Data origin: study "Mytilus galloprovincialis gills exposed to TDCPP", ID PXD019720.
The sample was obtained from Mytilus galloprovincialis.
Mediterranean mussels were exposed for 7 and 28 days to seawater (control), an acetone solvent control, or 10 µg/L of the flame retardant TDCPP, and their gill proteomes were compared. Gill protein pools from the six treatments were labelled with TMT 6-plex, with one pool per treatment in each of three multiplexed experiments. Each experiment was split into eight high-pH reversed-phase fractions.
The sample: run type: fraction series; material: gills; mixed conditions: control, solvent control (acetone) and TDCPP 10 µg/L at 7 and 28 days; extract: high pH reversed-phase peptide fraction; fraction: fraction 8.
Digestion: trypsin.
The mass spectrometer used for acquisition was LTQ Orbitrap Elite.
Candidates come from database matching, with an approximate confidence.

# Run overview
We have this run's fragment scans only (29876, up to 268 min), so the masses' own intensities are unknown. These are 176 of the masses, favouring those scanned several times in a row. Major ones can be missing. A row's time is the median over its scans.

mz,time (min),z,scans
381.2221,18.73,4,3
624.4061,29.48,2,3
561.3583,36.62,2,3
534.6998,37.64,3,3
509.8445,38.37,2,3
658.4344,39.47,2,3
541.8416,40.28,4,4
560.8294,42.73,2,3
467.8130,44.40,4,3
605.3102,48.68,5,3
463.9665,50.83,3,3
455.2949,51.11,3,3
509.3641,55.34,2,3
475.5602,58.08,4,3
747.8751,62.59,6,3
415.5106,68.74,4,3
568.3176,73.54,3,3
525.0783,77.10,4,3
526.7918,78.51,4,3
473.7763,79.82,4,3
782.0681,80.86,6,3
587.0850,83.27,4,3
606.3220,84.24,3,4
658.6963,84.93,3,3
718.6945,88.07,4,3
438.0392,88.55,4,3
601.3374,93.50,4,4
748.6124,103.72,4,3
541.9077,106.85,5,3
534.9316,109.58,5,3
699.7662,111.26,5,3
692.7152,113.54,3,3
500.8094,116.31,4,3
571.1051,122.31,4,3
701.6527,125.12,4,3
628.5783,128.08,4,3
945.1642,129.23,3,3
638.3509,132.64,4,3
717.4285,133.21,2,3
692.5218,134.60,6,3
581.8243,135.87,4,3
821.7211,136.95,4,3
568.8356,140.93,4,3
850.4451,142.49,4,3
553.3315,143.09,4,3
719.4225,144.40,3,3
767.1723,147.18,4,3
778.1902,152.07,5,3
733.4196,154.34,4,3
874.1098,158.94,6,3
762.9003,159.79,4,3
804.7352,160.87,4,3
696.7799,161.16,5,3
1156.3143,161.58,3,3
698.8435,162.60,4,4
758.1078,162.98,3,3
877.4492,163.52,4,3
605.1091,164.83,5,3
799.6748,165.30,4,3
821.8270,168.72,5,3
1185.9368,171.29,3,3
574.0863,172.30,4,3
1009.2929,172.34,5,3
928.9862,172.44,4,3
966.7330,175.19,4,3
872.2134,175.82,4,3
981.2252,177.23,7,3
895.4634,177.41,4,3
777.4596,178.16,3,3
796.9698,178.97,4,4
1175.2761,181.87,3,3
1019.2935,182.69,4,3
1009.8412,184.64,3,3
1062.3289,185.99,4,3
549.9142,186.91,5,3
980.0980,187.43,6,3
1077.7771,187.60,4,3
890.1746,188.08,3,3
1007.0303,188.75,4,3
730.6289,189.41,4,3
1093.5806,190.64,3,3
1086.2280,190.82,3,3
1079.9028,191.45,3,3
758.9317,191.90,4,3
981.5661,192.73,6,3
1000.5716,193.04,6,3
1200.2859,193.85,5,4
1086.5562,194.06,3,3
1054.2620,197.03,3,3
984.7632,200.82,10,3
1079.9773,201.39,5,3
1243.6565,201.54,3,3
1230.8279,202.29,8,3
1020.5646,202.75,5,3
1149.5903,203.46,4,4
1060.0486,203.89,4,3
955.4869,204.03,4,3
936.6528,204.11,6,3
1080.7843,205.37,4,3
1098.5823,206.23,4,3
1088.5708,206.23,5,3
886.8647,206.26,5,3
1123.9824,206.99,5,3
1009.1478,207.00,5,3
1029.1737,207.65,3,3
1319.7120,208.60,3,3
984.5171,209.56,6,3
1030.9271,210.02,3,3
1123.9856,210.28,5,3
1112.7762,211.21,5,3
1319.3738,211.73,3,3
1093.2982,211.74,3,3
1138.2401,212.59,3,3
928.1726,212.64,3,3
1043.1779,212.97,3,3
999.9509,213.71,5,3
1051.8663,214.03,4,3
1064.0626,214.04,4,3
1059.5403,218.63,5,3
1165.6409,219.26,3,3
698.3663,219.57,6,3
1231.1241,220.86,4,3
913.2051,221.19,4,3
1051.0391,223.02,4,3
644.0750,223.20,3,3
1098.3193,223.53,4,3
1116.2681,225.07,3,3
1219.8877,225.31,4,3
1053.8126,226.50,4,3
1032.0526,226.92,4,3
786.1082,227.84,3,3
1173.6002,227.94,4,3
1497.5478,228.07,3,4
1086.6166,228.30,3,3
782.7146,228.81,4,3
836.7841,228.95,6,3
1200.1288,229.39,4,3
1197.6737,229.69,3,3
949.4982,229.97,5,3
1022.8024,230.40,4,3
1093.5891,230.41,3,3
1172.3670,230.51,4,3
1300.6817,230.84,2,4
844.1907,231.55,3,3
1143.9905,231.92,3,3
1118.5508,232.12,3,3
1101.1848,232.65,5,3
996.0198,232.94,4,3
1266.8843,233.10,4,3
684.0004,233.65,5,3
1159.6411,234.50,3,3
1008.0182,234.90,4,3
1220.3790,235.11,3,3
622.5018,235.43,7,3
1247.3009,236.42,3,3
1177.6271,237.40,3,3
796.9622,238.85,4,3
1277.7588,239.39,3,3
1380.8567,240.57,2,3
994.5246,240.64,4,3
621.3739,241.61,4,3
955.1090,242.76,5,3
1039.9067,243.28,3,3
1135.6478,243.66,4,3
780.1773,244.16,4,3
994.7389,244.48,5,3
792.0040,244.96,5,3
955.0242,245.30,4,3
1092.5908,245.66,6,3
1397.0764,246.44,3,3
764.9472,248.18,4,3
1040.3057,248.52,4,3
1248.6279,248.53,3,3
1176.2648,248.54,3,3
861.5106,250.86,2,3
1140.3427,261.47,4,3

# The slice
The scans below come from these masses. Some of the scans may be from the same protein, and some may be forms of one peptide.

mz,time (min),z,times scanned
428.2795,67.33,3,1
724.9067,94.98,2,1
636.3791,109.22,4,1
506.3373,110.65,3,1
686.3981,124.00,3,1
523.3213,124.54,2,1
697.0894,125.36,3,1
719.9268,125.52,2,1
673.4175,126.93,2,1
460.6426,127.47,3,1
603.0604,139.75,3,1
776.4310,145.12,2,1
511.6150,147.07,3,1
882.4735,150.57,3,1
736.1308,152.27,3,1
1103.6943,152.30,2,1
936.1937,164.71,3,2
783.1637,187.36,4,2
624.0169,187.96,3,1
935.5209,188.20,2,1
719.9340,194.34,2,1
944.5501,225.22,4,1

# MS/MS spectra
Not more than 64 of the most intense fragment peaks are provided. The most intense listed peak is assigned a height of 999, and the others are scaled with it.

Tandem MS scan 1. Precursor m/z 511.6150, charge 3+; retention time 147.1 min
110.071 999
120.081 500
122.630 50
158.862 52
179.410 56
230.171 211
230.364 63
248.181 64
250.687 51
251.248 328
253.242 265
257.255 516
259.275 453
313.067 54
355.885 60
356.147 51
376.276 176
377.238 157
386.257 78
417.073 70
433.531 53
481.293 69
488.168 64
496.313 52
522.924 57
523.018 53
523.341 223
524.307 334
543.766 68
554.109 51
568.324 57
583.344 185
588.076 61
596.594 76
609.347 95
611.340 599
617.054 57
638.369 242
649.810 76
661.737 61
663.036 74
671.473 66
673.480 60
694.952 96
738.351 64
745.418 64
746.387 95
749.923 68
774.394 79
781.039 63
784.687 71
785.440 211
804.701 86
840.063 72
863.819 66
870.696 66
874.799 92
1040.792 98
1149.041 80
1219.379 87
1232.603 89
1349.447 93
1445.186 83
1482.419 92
Assignment: (+229.16)-FFSHFDFK(+229.16)
Confidence in the match: 0.99
Protein: Speckle targeted PIP5K1A-regulated poly(A) polymerase (MGAL_10B014408, A0A8B6EVB3)
Peak assignments: immonium H = 110.07 | immonium F = 120.08 | whole tag = 230.17 | y1 = 376.28 | b1 = 377.24 | a2 = 496.31 | y2 = 523.34 | b2 = 524.31 | a3 = 583.34 | b3 = 611.34 | y3 = 638.37 | y4 = 785.44

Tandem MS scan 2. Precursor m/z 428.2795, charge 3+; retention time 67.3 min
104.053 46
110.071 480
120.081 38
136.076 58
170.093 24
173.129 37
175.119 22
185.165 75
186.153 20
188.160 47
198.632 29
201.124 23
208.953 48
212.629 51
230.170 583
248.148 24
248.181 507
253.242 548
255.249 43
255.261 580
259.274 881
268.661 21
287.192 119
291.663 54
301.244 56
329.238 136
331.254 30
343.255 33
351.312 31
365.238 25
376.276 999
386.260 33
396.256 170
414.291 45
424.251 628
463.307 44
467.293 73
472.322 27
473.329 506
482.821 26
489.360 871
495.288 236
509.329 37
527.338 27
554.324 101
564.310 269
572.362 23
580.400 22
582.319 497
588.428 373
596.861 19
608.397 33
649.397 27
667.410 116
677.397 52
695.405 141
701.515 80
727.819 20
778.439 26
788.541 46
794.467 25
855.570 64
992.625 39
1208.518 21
Assignment: (+229.16)-GHASLVIK(+229.16)
Confidence in the match: 0.99
Protein: CXXC motif containing zinc binding protein (MGAL_10B053889, A0A8B6GJV2)
Peak assignments: immonium H = 110.07 | int. SL-CO = 173.13 | int. SL = 201.12 | b2 2+ = 212.63 | whole tag = 230.17 | b3 2+ = 248.15 | b1 = 287.19 | b4 2+ = 291.66 | y1 = 376.28 | y5-NH3 2+ = 386.26 | a2 = 396.26 | b2 = 424.25 | a3 = 467.29 | y2 = 489.36 | b3 = 495.29 | a4 = 554.32 | b4-H2O = 564.31 | b4 = 582.32 | y3 = 588.43 | a5 = 667.41 | b5-H2O = 677.40 | b5 = 695.41 | y4 = 701.52 | y5 = 788.54 | b6 = 794.47

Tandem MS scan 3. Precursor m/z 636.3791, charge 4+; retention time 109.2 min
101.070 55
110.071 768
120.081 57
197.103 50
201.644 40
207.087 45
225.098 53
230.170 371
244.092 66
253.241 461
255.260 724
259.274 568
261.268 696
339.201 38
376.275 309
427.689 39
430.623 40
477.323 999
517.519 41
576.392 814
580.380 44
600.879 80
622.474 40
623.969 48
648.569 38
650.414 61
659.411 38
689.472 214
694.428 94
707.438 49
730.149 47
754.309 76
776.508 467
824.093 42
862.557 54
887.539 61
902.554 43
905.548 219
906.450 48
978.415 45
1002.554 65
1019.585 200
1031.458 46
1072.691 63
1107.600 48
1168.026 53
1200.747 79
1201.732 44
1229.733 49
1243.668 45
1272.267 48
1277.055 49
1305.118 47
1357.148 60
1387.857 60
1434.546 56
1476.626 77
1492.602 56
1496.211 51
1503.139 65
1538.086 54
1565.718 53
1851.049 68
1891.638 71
Assignment: (+229.16)-AGK(+229.16)FPIQVSHNESLVTK(+229.16)
Confidence in the match: 0.99
Protein: Large ribosomal subunit protein uL1 (MGAL_10B054213, A0A8B6CGB4)
Peak assignments: immonium Q = 101.07 | immonium H = 110.07 | immonium F = 120.08 | int. SH-CO = 197.10 | int. SH-H2O = 207.09 | int. SH = 225.10 | whole tag = 230.17 | int. NE = 244.09 | int. PIQ = 339.20 | y1 = 376.28 | y2 = 477.32 | y3 = 576.39 | b7 2+ = 600.88 | b8 2+ = 650.41 | int. GK(+229.16)FP = 659.41 | y4 = 689.47 | y5 = 776.51 | b4 = 862.56 | y6-H2O = 887.54 | y6 = 905.55 | y7 = 1019.59 | b6 = 1072.69 | b7 = 1200.75

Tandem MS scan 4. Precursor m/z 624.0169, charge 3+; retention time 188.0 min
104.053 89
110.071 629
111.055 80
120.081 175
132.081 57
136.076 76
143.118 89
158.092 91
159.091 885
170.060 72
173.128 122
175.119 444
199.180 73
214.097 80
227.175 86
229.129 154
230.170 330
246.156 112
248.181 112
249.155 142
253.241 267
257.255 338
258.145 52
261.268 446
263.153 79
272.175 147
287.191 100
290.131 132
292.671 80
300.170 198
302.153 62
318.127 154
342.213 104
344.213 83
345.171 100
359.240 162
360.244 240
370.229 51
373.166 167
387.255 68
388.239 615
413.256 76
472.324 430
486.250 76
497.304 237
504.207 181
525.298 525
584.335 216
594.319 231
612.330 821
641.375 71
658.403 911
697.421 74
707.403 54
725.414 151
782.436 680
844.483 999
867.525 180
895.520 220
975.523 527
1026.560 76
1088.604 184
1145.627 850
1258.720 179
Assignment: (+229.16)-GTHSIGLMWWLLAR
Confidence in the match: 0.99
Protein: Small ribosomal subunit protein uS2 (MGAL_10B014739, A0A8B6EKC0)
Peak assignments: immonium M = 104.05 | immonium H = 110.07 | y1-NH3 = 158.09 | immonium W = 159.09 | y1 = 175.12 | int. LL-CO = 199.18 | int. LL = 227.18 | y2-NH3 = 229.13 | whole tag = 230.17 | y2 = 246.16 | int. SIG = 258.15 | b3 2+ = 263.15 | int. WL-CO = 272.18 | b1 = 287.19 | int. MW-CO = 290.13 | int. WL = 300.17 | int. GLM = 302.15 | int. MW = 318.13 | y3-NH3 = 342.21 | int. WW-CO = 345.17 | y3 = 359.24 | a2 = 360.24 | b2-H2O = 370.23 | int. WW = 373.17 | b2 = 388.24 | int. WLL = 413.26 | y4 = 472.32 | int. WWL = 486.25 | a3 = 497.30 | int. MWW = 504.21 | b3 = 525.30 | a4 = 584.34 | b4-H2O = 594.32 | b4 = 612.33 | y5-NH3 = 641.38 | y5 = 658.40 | a5 = 697.42 | b5-H2O = 707.40 | b5 = 725.41 | b6 = 782.44 | y6 = 844.48 | a7 = 867.53 | b7 = 895.52 | y7 = 975.52 | b8 = 1026.56 | y8 = 1088.60 | y9 = 1145.63 | y10 = 1258.72

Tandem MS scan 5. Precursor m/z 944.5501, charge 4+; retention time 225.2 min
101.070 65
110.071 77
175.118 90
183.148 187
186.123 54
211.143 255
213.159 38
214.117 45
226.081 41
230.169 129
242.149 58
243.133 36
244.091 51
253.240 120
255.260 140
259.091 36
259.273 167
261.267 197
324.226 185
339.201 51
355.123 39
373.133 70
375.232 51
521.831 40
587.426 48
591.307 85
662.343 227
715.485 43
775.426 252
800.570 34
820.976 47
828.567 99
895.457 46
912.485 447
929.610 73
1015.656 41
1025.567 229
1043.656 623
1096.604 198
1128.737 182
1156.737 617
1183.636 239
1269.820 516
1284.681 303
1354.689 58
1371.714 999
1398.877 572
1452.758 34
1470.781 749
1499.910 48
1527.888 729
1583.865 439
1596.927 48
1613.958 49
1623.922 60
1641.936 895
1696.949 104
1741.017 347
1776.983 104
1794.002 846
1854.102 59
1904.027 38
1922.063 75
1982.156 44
Assignment: (+229.16)-K(+229.16)GAITNILEENVLQPLLVSTSAIHLASETVR
Confidence in the match: 0.99
Protein: T-complex protein 1 subunit delta (MGAL_10B055591, A0A8B6FND3)
Peak assignments: immonium Q = 101.07 | immonium H = 110.07 | y1 = 175.12 | int. PL-CO = 183.15 | int. NV-CO = 186.12 | int. PL = 211.14 | int. VL = 213.16 | int. NV = 214.12 | int. EN-H2O = 226.08 | whole tag = 230.17 | int. LQ = 242.15 | int. LE = 243.13 | int. EN = 244.09 | int. EE = 259.09 | int. PLL = 324.23 | int. LQP = 339.20 | int. EEN-H2O = 355.12 | int. EEN = 373.13 | y3 = 375.23 | b1 = 587.43 | y5 = 591.31 | y6 = 662.34 | b3 = 715.49 | y7 = 775.43 | a4 = 800.57 | b4 = 828.57 | y8-NH3 = 895.46 | y8 = 912.49 | b5 = 929.61 | a6 = 1015.66 | y9 = 1025.57 | b6 = 1043.66 | y10 = 1096.60 | a7 = 1128.74 | b7 = 1156.74 | y11 = 1183.64 | b8 = 1269.82 | y12 = 1284.68 | y13-NH3 = 1354.69 | y13 = 1371.71 | y14 = 1470.78 | y15 = 1583.87 | a11 = 1613.96 | b11 = 1641.94 | y16 = 1696.95 | b12 = 1741.02 | y17-NH3 = 1776.98 | y17 = 1794.00 | b13 = 1854.10 | y18 = 1922.06 | b14 = 1982.16

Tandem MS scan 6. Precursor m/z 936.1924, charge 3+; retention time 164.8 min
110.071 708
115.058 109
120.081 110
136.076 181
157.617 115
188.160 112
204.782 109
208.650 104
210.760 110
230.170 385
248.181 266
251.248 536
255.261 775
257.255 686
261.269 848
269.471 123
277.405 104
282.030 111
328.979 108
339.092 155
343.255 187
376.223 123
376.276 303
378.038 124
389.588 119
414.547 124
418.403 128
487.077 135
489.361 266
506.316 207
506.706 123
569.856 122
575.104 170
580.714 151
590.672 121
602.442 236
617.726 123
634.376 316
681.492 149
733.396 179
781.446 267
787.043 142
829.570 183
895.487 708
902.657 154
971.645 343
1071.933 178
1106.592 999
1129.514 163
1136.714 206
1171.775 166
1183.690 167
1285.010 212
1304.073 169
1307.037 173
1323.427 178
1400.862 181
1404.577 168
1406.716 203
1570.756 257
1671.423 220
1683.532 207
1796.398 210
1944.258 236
Assignment: (+229.16)-LYQFNPNHYQTTVAAQVLLK(+229.16)
Confidence in the match: 0.99
Protein: Eukaryotic translation initiation factor 3 subunit K (MGAL_10B013191, A0A8B6EYJ2)
Peak assignments: immonium H = 110.07 | immonium F = 120.08 | immonium Y = 136.08 | whole tag = 230.17 | b1 = 343.26 | y1 = 376.28 | y2 = 489.36 | b2 = 506.32 | y3 = 602.44 | b3 = 634.38 | b4 = 781.45 | y5 = 829.57 | b5 = 895.49 | y7 = 971.65 | b7 = 1106.59 | y9 = 1171.78 | y11 = 1400.86 | b9 = 1406.72

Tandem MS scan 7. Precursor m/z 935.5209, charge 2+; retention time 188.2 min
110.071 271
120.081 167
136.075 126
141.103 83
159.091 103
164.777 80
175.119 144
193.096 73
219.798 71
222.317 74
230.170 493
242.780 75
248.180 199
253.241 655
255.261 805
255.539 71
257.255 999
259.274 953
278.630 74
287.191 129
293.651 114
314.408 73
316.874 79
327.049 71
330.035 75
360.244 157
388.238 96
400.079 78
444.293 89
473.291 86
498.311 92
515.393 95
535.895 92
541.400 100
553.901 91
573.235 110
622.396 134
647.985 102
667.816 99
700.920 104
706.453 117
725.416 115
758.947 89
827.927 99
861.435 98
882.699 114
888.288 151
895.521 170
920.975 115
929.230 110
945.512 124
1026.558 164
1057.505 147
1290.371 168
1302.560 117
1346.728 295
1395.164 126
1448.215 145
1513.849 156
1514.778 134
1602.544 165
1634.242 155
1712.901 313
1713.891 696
The same neutral mass as scan 4, in a different charge state and at about the same time. Recurring here: that scan's b1, b2, b5, b7, b8 and y1.
Assignment: (+229.16)-GTHSIGLMWWLLAR
Confidence in the match: 0.90
Protein: Small ribosomal subunit protein uS2 (MGAL_10B014739, A0A8B6EKC0)
Peak assignments: immonium H = 110.07 | immonium W = 159.09 | y1 = 175.12 | whole tag = 230.17 | b1 = 287.19 | a2 = 360.24 | b2 = 388.24 | b5 = 725.42 | b7 = 895.52 | b8 = 1026.56

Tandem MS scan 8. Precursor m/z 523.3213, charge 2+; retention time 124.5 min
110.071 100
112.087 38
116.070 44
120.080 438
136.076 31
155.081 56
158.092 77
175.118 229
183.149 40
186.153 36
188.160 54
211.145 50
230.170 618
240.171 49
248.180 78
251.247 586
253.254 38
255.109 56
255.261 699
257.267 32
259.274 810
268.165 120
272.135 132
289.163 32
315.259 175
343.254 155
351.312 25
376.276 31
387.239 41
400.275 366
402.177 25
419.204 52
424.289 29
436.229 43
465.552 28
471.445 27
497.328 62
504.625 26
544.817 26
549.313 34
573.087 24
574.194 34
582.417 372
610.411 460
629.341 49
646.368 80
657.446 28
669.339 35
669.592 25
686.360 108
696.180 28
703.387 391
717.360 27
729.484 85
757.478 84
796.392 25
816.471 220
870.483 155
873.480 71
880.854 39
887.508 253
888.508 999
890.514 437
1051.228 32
Assignment: (+229.16)-LGPLFNR
Confidence in the match: 0.99
Protein: Endonuclease/exonuclease/phosphatase domain-containing protein (MGAL_10B017030, A0A8B6C964)
Peak assignments: immonium R-NH3 = 112.09 | immonium F = 120.08 | y1-NH3 = 158.09 | y1 = 175.12 | whole tag = 230.17 | int. GPL = 268.17 | y2-NH3 = 272.14 | y2 = 289.16 | a1 = 315.26 | b1 = 343.25 | b2 = 400.28 | y3-NH3 = 419.20 | y3 = 436.23 | b3 = 497.33 | y4 = 549.31 | a4 = 582.42 | b4 = 610.41 | y5-NH3 = 629.34 | y5 = 646.37 | y6-NH3 = 686.36 | y6 = 703.39 | a5 = 729.48 | b5 = 757.48

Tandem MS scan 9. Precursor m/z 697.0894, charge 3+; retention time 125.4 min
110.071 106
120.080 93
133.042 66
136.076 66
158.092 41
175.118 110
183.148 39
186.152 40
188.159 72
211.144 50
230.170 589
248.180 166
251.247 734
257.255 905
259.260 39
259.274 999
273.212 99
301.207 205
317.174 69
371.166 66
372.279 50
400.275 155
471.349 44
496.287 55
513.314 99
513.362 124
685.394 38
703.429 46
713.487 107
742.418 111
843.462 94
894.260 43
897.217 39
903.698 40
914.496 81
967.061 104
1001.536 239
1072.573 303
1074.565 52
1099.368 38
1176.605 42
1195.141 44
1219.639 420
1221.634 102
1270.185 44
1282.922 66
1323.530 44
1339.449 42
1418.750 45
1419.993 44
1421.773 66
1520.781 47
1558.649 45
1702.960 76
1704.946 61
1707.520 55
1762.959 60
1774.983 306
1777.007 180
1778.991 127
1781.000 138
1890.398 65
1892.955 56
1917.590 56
Assignment: (+229.16)-AVLK(+229.16)FASATGATPIAGR
Confidence in the match: 0.99
Protein: Small ribosomal subunit protein uS2 (MGAL_10B014739, A0A8B6EKC0)
Peak assignments: immonium F = 120.08 | y1-NH3 = 158.09 | y1 = 175.12 | whole tag = 230.17 | a1 = 273.21 | b1 = 301.21 | a2 = 372.28 | b2 = 400.28 | y5-NH3 = 496.29 | y5 = 513.31 | b3 = 513.36 | y7 = 685.39 | y8 = 742.42 | y9 = 843.46 | y10 = 914.50 | y11 = 1001.54 | y12 = 1072.57 | y13 = 1219.64

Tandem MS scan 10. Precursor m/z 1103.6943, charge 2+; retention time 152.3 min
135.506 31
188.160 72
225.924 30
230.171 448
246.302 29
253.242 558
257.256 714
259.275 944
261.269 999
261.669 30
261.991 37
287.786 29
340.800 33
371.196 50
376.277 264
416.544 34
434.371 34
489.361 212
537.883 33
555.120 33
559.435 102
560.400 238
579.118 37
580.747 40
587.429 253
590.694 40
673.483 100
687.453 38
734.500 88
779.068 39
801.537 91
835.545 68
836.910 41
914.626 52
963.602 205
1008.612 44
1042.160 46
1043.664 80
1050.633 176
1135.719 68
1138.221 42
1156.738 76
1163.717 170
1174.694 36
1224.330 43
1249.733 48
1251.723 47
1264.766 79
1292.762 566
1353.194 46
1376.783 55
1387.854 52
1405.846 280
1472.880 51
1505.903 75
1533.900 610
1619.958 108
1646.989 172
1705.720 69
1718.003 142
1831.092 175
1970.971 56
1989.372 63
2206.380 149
Assignment: (+229.16)-K(+229.16)FTQSIELQIALK(+229.16)
Confidence in the match: 0.99
Protein: Large ribosomal subunit protein uL1 (MGAL_10B054213, A0A8B6CGB4)
Peak assignments: whole tag = 230.17 | y1 = 376.28 | y2 = 489.36 | a1 = 559.44 | y3 = 560.40 | b1 = 587.43 | y4 = 673.48 | b2 = 734.50 | y5 = 801.54 | b3 = 835.55 | y6 = 914.63 | b4 = 963.60 | y7 = 1043.66 | b5 = 1050.63 | a6 = 1135.72 | y8 = 1156.74 | b6 = 1163.72 | a7 = 1264.77 | b7 = 1292.76 | b8-H2O = 1387.85 | b8 = 1405.85 | y11 = 1472.88 | a9 = 1505.90 | b9 = 1533.90 | y12 = 1619.96 | b10 = 1646.99 | b11 = 1718.00 | b12 = 1831.09 | prec = 2206.38

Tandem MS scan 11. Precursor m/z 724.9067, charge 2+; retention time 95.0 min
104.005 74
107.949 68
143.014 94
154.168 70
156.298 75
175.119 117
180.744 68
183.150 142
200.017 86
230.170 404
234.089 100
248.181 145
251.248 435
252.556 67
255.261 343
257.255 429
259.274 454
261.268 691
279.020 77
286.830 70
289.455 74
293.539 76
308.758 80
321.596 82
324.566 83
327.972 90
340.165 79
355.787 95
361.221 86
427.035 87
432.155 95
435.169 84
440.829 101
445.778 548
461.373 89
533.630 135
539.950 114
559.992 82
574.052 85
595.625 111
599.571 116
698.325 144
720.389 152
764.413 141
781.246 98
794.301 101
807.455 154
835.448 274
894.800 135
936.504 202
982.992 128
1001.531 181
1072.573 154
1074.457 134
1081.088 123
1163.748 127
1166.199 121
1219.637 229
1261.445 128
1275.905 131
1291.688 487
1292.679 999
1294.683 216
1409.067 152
Relative to scan 9, the neutral mass is about 640.45 Da lighter. Shared peaks include scan 9's y1, y11 and y12.
Assignment: (+229.16)-FASATGATPIAGR
Confidence in the match: 0.90
Protein: Small ribosomal subunit protein uS2 (MGAL_10B014739, A0A8B6EKC0)
Peak assignments: y1 = 175.12 | whole tag = 230.17 | b6 = 764.41 | a7 = 807.46 | b7 = 835.45 | b8 = 936.50 | y11 = 1001.53 | y12 = 1072.57

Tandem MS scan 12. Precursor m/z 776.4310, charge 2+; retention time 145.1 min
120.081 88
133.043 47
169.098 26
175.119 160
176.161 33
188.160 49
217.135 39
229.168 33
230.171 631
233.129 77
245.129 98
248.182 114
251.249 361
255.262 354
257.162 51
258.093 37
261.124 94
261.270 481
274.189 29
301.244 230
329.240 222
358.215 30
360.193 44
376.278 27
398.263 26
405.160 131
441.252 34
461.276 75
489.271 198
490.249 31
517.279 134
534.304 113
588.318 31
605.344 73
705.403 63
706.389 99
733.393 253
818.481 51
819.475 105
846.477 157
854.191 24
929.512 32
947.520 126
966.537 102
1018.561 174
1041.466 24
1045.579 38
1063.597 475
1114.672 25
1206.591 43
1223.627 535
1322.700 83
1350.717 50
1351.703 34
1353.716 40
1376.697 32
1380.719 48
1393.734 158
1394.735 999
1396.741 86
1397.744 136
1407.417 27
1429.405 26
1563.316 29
Assignment: (+229.16)-VC(+57.02)PFITAPYVR
Confidence in the match: 0.99
Protein: NADH dehydrogenase [ubiquinone] 1 alpha subcomplex subunit 9, mitochondrial (MGAL_10B042570, A0A8B6HF84)
Peak assignments: immonium F = 120.08 | immonium C(cam) = 133.04 | int. AP = 169.10 | y1 = 175.12 | int. PF-CO = 217.14 | whole tag = 230.17 | int. PY-CO = 233.13 | int. PF = 245.13 | y2-NH3 = 257.16 | int. C(+57.02)P = 258.09 | int. PY = 261.12 | y2 = 274.19 | a1 = 301.24 | b1 = 329.24 | int. PFI = 358.22 | int. PYV = 360.19 | int. C(+57.02)PF = 405.16 | a2 = 461.28 | b2 = 489.27 | y4-NH3 = 517.28 | y4 = 534.30 | y5-NH3 = 588.32 | y5 = 605.34 | y6 = 706.39 | b4 = 733.39 | a5 = 818.48 | y7 = 819.48 | b5 = 846.48 | b6-H2O = 929.51 | b6 = 947.52 | y8 = 966.54 | b7 = 1018.56 | y9-H2O = 1045.58 | y9 = 1063.60 | y10-NH3 = 1206.59 | y10 = 1223.63

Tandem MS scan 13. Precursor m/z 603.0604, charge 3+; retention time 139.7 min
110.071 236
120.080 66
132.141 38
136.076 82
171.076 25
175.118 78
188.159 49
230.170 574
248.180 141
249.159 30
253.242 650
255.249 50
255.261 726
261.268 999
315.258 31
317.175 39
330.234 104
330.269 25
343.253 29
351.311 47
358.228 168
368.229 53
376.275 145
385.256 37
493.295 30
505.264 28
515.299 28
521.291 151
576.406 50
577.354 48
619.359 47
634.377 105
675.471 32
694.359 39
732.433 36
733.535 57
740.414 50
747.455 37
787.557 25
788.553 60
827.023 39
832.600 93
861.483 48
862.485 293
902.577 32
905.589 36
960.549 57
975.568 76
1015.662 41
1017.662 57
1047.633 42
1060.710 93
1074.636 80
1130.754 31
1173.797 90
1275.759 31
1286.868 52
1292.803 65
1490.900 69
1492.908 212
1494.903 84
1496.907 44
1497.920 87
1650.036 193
Assignment: (+229.16)-QYILDIVK(+229.16)K(+229.16)
Confidence in the match: 0.99
Protein: T-complex protein 1 subunit delta (MGAL_10B055591, A0A8B6FND3)
Peak assignments: immonium Y = 136.08 | whole tag = 230.17 | a1 = 330.23 | b1 = 358.23 | y1 = 376.28 | a2 = 493.30 | int. YILD = 505.26 | b2 = 521.29 | b3 = 634.38 | y2 = 733.54 | b4 = 747.46 | y3 = 832.60 | b5 = 862.49 | b6 = 975.57 | y5 = 1060.71 | b7 = 1074.64 | y6 = 1173.80 | y7 = 1286.87

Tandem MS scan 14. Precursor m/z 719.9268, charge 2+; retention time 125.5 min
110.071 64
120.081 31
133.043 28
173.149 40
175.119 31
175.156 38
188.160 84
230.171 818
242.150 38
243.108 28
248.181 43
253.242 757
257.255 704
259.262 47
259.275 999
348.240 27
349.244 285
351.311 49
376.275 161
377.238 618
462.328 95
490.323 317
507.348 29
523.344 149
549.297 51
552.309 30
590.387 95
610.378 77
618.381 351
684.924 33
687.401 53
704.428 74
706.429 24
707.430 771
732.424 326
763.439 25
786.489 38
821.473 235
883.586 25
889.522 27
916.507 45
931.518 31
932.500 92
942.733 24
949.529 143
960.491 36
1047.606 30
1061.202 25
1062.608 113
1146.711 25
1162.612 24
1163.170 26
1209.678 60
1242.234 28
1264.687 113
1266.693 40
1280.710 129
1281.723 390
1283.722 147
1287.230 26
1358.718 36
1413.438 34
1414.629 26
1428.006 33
Assignment: (+229.16)-FIQNPSFK(+229.16)
Confidence in the match: 0.99
Protein: Endonuclease/exonuclease/phosphatase domain-containing protein (MGAL_10B017030, A0A8B6C964)
Peak assignments: immonium F = 120.08 | whole tag = 230.17 | int. IQ = 242.15 | int. QN = 243.11 | a1 = 349.24 | y1 = 376.28 | b1 = 377.24 | a2 = 462.33 | b2 = 490.32 | y2 = 523.34 | a3 = 590.39 | y3 = 610.38 | b3 = 618.38 | a4 = 704.43 | y4 = 707.43 | b4 = 732.42 | y5 = 821.47 | b6 = 916.51 | y6-H2O = 931.52 | y6-NH3 = 932.50 | y6 = 949.53 | y7 = 1062.61

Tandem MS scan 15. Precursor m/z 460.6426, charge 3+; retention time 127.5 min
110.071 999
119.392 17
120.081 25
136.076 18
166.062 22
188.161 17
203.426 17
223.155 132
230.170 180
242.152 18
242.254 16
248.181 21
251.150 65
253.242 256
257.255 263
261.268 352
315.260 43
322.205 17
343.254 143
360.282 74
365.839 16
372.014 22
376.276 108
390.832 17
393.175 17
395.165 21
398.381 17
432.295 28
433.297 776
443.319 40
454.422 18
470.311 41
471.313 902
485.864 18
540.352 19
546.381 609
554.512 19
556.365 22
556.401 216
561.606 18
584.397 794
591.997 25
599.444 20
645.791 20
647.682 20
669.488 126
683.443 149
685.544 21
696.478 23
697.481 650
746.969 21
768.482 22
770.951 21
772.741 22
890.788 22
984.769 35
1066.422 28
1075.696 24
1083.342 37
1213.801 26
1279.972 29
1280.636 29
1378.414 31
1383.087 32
Assignment: (+229.16)-LQLLHIGK(+229.16)
Confidence in the match: 0.99
Protein: FERM domain-containing protein 8 (MGAL_10B063663, A0A8B6E5T3)
Peak assignments: immonium H = 110.07 | int. LH-CO = 223.16 | whole tag = 230.17 | int. QL = 242.15 | int. LH = 251.15 | a1 = 315.26 | b1 = 343.25 | y1 = 376.28 | y2 = 433.30 | a2 = 443.32 | b2 = 471.31 | y3 = 546.38 | a3 = 556.40 | b3 = 584.40 | a4 = 669.49 | y4 = 683.44 | b4 = 697.48

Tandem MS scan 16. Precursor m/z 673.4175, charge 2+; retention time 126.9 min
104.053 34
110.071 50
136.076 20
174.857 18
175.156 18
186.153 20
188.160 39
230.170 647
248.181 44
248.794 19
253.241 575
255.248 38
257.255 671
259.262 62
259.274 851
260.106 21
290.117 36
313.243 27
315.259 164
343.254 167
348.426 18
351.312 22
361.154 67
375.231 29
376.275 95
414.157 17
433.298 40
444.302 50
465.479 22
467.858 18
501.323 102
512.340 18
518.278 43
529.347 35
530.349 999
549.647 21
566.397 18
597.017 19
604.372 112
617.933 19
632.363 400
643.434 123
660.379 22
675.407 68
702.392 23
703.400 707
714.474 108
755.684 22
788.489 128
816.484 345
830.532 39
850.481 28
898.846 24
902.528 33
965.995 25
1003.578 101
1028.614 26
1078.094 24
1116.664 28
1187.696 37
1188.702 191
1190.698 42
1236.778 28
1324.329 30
Assignment: (+229.16)-ITGMAIPGK(+229.16)
Confidence in the match: 0.99
Protein: T-complex protein 1 subunit delta (MGAL_10B055591, A0A8B6FND3)
Peak assignments: immonium M = 104.05 | whole tag = 230.17 | int. GMA = 260.11 | int. TGM = 290.12 | a1 = 315.26 | b1 = 343.25 | int. TGMA = 361.15 | y1 = 376.28 | y2 = 433.30 | b2 = 444.30 | b3 = 501.32 | y3-H2O = 512.34 | y3 = 530.35 | a4 = 604.37 | b4 = 632.36 | y4 = 643.43 | a5 = 675.41 | b5 = 703.40 | y5 = 714.47 | a6 = 788.49 | b6 = 816.48 | y7 = 902.53 | y8 = 1003.58

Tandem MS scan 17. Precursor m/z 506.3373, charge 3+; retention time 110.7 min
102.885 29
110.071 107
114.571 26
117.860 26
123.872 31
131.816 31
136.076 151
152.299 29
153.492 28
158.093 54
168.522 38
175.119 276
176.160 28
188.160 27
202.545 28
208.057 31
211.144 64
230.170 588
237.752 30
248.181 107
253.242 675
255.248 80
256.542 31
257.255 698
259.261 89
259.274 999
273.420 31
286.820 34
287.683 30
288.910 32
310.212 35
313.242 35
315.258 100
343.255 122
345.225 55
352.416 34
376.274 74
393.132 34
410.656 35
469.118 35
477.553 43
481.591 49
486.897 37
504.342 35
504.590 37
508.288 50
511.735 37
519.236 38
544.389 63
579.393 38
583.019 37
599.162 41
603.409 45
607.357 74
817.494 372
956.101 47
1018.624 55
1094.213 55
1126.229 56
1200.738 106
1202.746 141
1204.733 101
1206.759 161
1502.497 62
Assignment: (+229.16)-IK(+229.16)PLVYAVR
Confidence in the match: 0.99
Protein: Speckle targeted PIP5K1A-regulated poly(A) polymerase (MGAL_10B014408, A0A8B6EVB3)
Peak assignments: immonium Y = 136.08 | y1-NH3 = 158.09 | y1 = 175.12 | whole tag = 230.17 | a1 = 315.26 | b1 = 343.26 | y3 = 345.23 | y4 = 508.29 | y5 = 607.36 | y7 = 817.49

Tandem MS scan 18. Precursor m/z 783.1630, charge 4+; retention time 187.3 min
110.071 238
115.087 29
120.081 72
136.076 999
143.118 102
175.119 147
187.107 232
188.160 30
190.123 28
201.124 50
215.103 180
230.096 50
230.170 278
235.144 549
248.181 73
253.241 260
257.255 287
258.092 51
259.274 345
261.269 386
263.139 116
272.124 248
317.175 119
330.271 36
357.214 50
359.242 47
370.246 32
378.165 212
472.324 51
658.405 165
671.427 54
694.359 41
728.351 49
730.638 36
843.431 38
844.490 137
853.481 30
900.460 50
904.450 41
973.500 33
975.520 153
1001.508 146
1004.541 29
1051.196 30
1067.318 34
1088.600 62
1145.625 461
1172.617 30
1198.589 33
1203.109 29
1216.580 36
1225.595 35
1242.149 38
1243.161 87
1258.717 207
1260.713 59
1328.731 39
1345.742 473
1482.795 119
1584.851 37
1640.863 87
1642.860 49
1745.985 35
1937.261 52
Against scan 4, the neutral mass is about 1259.59 Da heavier. Shared peaks include scan 4's y3, y4, y5, y6, y7, y8, y9 and y10.
Assignment: YVDVGIPC(+57.02)NNK(+229.16)GTHSIGLMWWLLAR
Confidence in the match: 0.99
Protein: Small ribosomal subunit protein uS2 (MGAL_10B014739, A0A8B6EKC0)
Peak assignments: immonium H = 110.07 | immonium Y = 136.08 | y1 = 175.12 | int. VD-CO = 187.11 | int. SI = 201.12 | int. VD = 215.10 | int. PC(+57.02)-CO = 230.10 | whole tag = 230.17 | a2 = 235.14 | int. PC(+57.02) = 258.09 | b2 = 263.14 | int. DVG = 272.12 | y3 = 359.24 | b3 = 378.17 | y4 = 472.32 | y5 = 658.41 | int. PC(+57.02)NNK(+229.16) = 843.43 | y6 = 844.49 | int. PC(+57.02)NNK(+229.16)G = 900.46 | y7 = 975.52 | y8 = 1088.60 | y9 = 1145.63 | y19 2+ = 1242.15 | y10 = 1258.72 | y11-NH3 = 1328.73 | y11 = 1345.74 | y12 = 1482.80 | y14 = 1640.86

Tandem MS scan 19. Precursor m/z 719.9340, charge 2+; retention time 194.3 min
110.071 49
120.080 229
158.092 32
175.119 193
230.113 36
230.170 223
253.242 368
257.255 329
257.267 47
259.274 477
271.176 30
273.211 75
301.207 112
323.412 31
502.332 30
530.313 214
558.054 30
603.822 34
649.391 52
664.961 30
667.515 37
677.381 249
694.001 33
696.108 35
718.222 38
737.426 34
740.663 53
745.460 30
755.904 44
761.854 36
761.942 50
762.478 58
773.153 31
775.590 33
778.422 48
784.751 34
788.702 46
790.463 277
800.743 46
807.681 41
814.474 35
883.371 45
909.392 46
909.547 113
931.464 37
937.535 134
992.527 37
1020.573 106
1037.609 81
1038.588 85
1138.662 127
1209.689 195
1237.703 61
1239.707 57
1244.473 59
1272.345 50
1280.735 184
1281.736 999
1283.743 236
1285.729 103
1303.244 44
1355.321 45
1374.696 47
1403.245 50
Assignment: (+229.16)-ATQFLFTLIR
Confidence in the match: 0.99
Protein: CARD domain-containing protein (MGAL_10B038605, A0A8B6CVJ0)
Peak assignments: immonium F = 120.08 | y1-NH3 = 158.09 | y1 = 175.12 | whole tag = 230.17 | y2-NH3 = 271.18 | a1 = 273.21 | b1 = 301.21 | y4 = 502.33 | b3 = 530.31 | y5 = 649.39 | b4 = 677.38 | y6-NH3 = 745.46 | y6 = 762.48 | b5 = 790.46 | y7 = 909.55 | b6 = 937.54 | b7-H2O = 1020.57 | y8 = 1037.61 | b7 = 1038.59 | y9 = 1138.66

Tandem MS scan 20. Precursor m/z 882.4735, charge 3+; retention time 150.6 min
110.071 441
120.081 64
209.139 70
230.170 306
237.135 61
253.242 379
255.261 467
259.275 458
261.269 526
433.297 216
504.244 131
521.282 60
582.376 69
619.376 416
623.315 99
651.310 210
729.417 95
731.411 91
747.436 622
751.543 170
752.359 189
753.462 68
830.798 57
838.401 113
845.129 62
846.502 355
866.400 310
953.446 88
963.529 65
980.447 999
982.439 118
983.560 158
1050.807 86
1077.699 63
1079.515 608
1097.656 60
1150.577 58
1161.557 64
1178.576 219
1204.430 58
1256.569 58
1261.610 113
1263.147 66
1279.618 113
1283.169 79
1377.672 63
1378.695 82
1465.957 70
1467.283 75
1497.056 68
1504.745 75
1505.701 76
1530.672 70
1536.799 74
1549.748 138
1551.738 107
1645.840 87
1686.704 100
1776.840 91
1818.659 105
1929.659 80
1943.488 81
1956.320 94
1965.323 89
Assignment: (+229.16)-C(+57.02)NFTNNVVTVGNIHVQWGK(+229.16)
Confidence in the match: 0.99
Protein: Endonuclease/exonuclease/phosphatase domain-containing protein (MGAL_10B017030, A0A8B6C964)
Peak assignments: immonium H = 110.07 | immonium F = 120.08 | int. HV-CO = 209.14 | whole tag = 230.17 | int. HV = 237.14 | y2 = 433.30 | b2 = 504.24 | y3 = 619.38 | a3 = 623.32 | b3 = 651.31 | y4 = 747.44 | b4 = 752.36 | a5 = 838.40 | y5 = 846.50 | b5 = 866.40 | b6 = 980.45 | y6 = 983.56 | b7 = 1079.52 | a8 = 1150.58 | b8-NH3 = 1161.56 | b8 = 1178.58 | b9-H2O = 1261.61 | b9 = 1279.62 | b10 = 1378.70 | b12 = 1549.75

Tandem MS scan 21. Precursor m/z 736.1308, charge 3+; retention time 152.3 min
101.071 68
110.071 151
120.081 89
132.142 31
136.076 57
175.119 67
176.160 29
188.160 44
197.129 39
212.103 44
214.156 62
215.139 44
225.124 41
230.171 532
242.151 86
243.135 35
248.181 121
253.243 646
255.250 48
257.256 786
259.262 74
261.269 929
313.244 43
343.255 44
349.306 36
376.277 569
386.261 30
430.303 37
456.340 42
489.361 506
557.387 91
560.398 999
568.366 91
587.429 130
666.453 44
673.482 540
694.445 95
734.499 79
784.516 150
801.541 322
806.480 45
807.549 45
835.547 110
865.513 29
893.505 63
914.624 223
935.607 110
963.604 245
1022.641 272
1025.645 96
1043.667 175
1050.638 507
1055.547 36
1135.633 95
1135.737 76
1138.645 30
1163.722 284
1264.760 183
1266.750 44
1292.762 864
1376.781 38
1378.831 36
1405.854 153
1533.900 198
The same neutral mass as scan 10, in a different charge state and at about the same time. The peaks in common include that scan's b9, y1, y2, y3, y4, y5, y6 and y7.
Assignment: (+229.16)-K(+229.16)FTQSIELQIALK(+229.16)
Confidence in the match: 0.99
Protein: Large ribosomal subunit protein uL1 (MGAL_10B054213, A0A8B6CGB4)
Peak assignments: immonium Q = 101.07 | immonium F = 120.08 | int. LQ-CO = 214.16 | int. IE-CO = 215.14 | int. IE-H2O = 225.12 | whole tag = 230.17 | int. LQ = 242.15 | int. IE = 243.14 | y1 = 376.28 | y2 = 489.36 | y3 = 560.40 | b1 = 587.43 | y4 = 673.48 | b2 = 734.50 | y5-NH3 = 784.52 | y5 = 801.54 | a3 = 807.55 | b3 = 835.55 | y6 = 914.62 | a4 = 935.61 | b4 = 963.60 | a5 = 1022.64 | y7 = 1043.67 | b5 = 1050.64 | b6 = 1163.72 | b7 = 1292.76 | b8 = 1405.85 | b9 = 1533.90

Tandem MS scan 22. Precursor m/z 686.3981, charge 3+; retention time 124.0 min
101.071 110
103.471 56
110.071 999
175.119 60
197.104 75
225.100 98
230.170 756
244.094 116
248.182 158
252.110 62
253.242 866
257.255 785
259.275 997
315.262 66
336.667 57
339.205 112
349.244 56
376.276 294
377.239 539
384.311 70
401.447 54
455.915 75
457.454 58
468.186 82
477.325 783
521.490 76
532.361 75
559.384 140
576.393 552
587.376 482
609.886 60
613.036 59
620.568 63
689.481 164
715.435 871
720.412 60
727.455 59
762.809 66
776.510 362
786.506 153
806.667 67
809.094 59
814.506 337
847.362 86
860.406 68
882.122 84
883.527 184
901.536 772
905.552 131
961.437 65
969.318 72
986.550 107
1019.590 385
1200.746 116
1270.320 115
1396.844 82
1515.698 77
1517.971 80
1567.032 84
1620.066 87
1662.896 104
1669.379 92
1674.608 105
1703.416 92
Against scan 3, this peptide measures about 485.31 Da lighter. Shared peaks include scan 3's y1, y2, y3, y4, y5, y6 and y7. Shifted by that mass: that scan's b4 to 377.24 (b1 here), b6 to 587.38 (b3 here), b7 to 715.44 (b4 here).
Assignment: (+229.16)-FPIQVSHNESLVTK(+229.16)
Confidence in the match: 0.99
Protein: Large ribosomal subunit protein uL1 (MGAL_10B054213, A0A8B6CGB4)
Peak assignments: immonium Q = 101.07 | immonium H = 110.07 | int. SH-CO = 197.10 | int. SH = 225.10 | whole tag = 230.17 | int. NE = 244.09 | int. HN = 252.11 | int. PIQ = 339.21 | a1 = 349.24 | y1 = 376.28 | b1 = 377.24 | int. SHNE = 468.19 | y2 = 477.33 | a3 = 559.38 | y3 = 576.39 | b3 = 587.38 | y4 = 689.48 | b4 = 715.44 | y5 = 776.51 | a5 = 786.51 | b5 = 814.51 | b6-H2O = 883.53 | b6 = 901.54 | y6 = 905.55 | y7 = 1019.59

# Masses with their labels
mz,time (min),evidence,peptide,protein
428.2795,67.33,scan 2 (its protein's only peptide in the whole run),(+229.16)-GHASLVIK(+229.16),CXXC motif containing zinc binding protein (A0A8B6GJV2) (rests on one peptide)
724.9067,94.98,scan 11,(+229.16)-FASATGATPIAGR,Small ribosomal subunit protein uS2 (A0A8B6EKC0)
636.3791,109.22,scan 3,(+229.16)-AGK(+229.16)FPIQVSHNESLVTK(+229.16),Large ribosomal subunit protein uL1 (A0A8B6CGB4)
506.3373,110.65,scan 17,(+229.16)-IK(+229.16)PLVYAVR,Speckle targeted PIP5K1A-regulated poly(A) polymerase (A0A8B6EVB3)
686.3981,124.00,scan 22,(+229.16)-FPIQVSHNESLVTK(+229.16),Large ribosomal subunit protein uL1 (A0A8B6CGB4)
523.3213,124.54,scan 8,(+229.16)-LGPLFNR,Endonuclease/exonuclease/phosphatase domain-containing protein (A0A8B6C964)
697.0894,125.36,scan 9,(+229.16)-AVLK(+229.16)FASATGATPIAGR,Small ribosomal subunit protein uS2 (A0A8B6EKC0)
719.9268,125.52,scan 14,(+229.16)-FIQNPSFK(+229.16),Endonuclease/exonuclease/phosphatase domain-containing protein (A0A8B6C964)
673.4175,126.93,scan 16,(+229.16)-ITGMAIPGK(+229.16),T-complex protein 1 subunit delta (A0A8B6FND3)
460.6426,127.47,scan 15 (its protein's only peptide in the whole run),(+229.16)-LQLLHIGK(+229.16),FERM domain-containing protein 8 (A0A8B6E5T3) (rests on one peptide)
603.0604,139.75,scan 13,(+229.16)-QYILDIVK(+229.16)K(+229.16),T-complex protein 1 subunit delta (A0A8B6FND3)
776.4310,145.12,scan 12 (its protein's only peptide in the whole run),(+229.16)-VC(+57.02)PFITAPYVR,"NADH dehydrogenase [ubiquinone] 1 alpha subcomplex subunit 9, mitochondrial (A0A8B6HF84) (rests on one peptide)"
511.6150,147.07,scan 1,(+229.16)-FFSHFDFK(+229.16),Speckle targeted PIP5K1A-regulated poly(A) polymerase (A0A8B6EVB3)
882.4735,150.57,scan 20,(+229.16)-C(+57.02)NFTNNVVTVGNIHVQWGK(+229.16),Endonuclease/exonuclease/phosphatase domain-containing protein (A0A8B6C964)
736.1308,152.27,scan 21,(+229.16)-K(+229.16)FTQSIELQIALK(+229.16),Large ribosomal subunit protein uL1 (A0A8B6CGB4)
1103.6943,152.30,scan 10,(+229.16)-K(+229.16)FTQSIELQIALK(+229.16),Large ribosomal subunit protein uL1 (A0A8B6CGB4)
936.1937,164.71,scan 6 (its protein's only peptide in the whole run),(+229.16)-LYQFNPNHYQTTVAAQVLLK(+229.16),Eukaryotic translation initiation factor 3 subunit K (A0A8B6EYJ2) (rests on one peptide)
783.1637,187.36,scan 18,YVDVGIPC(+57.02)NNK(+229.16)GTHSIGLMWWLLAR,Small ribosomal subunit protein uS2 (A0A8B6EKC0)
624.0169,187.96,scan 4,(+229.16)-GTHSIGLMWWLLAR,Small ribosomal subunit protein uS2 (A0A8B6EKC0)
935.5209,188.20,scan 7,(+229.16)-GTHSIGLMWWLLAR,Small ribosomal subunit protein uS2 (A0A8B6EKC0)
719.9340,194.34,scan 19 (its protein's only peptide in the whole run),(+229.16)-ATQFLFTLIR,CARD domain-containing protein (A0A8B6CVJ0) (rests on one peptide)
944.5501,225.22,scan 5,(+229.16)-K(+229.16)GAITNILEENVLQPLLVSTSAIHLASETVR,T-complex protein 1 subunit delta (A0A8B6FND3)

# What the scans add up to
- Scans 1 and 17: 2 peptides of Speckle targeted PIP5K1A-regulated poly(A) polymerase (MGAL_10B014408, A0A8B6EVB3). These scans cover residues 539-547 and 634-641 of its 978 residues.
- Scans 3, 10, 21 and 22: 3 peptides of Large ribosomal subunit protein uL1 (MGAL_10B054213, A0A8B6CGB4). These scans cover residues 197-209 and 301-317 of its 387 residues.
- Scans 4, 7, 9, 11 and 18: 4 peptides of Small ribosomal subunit protein uS2 (MGAL_10B014739, A0A8B6EKC0). These scans cover residues 86-102 and 156-180 of its 302 residues.
- Scans 5, 13 and 16: 3 peptides of T-complex protein 1 subunit delta (MGAL_10B055591, A0A8B6FND3). These scans cover residues 1180-1188, 1274-1282 and 1395-1425 of its 1438 residues.
- Scans 8, 14 and 20: 3 peptides of Endonuclease/exonuclease/phosphatase domain-containing protein (MGAL_10B017030, A0A8B6C964). These scans cover residues 643-649, 651-658 and 811-829 of its 994 residues.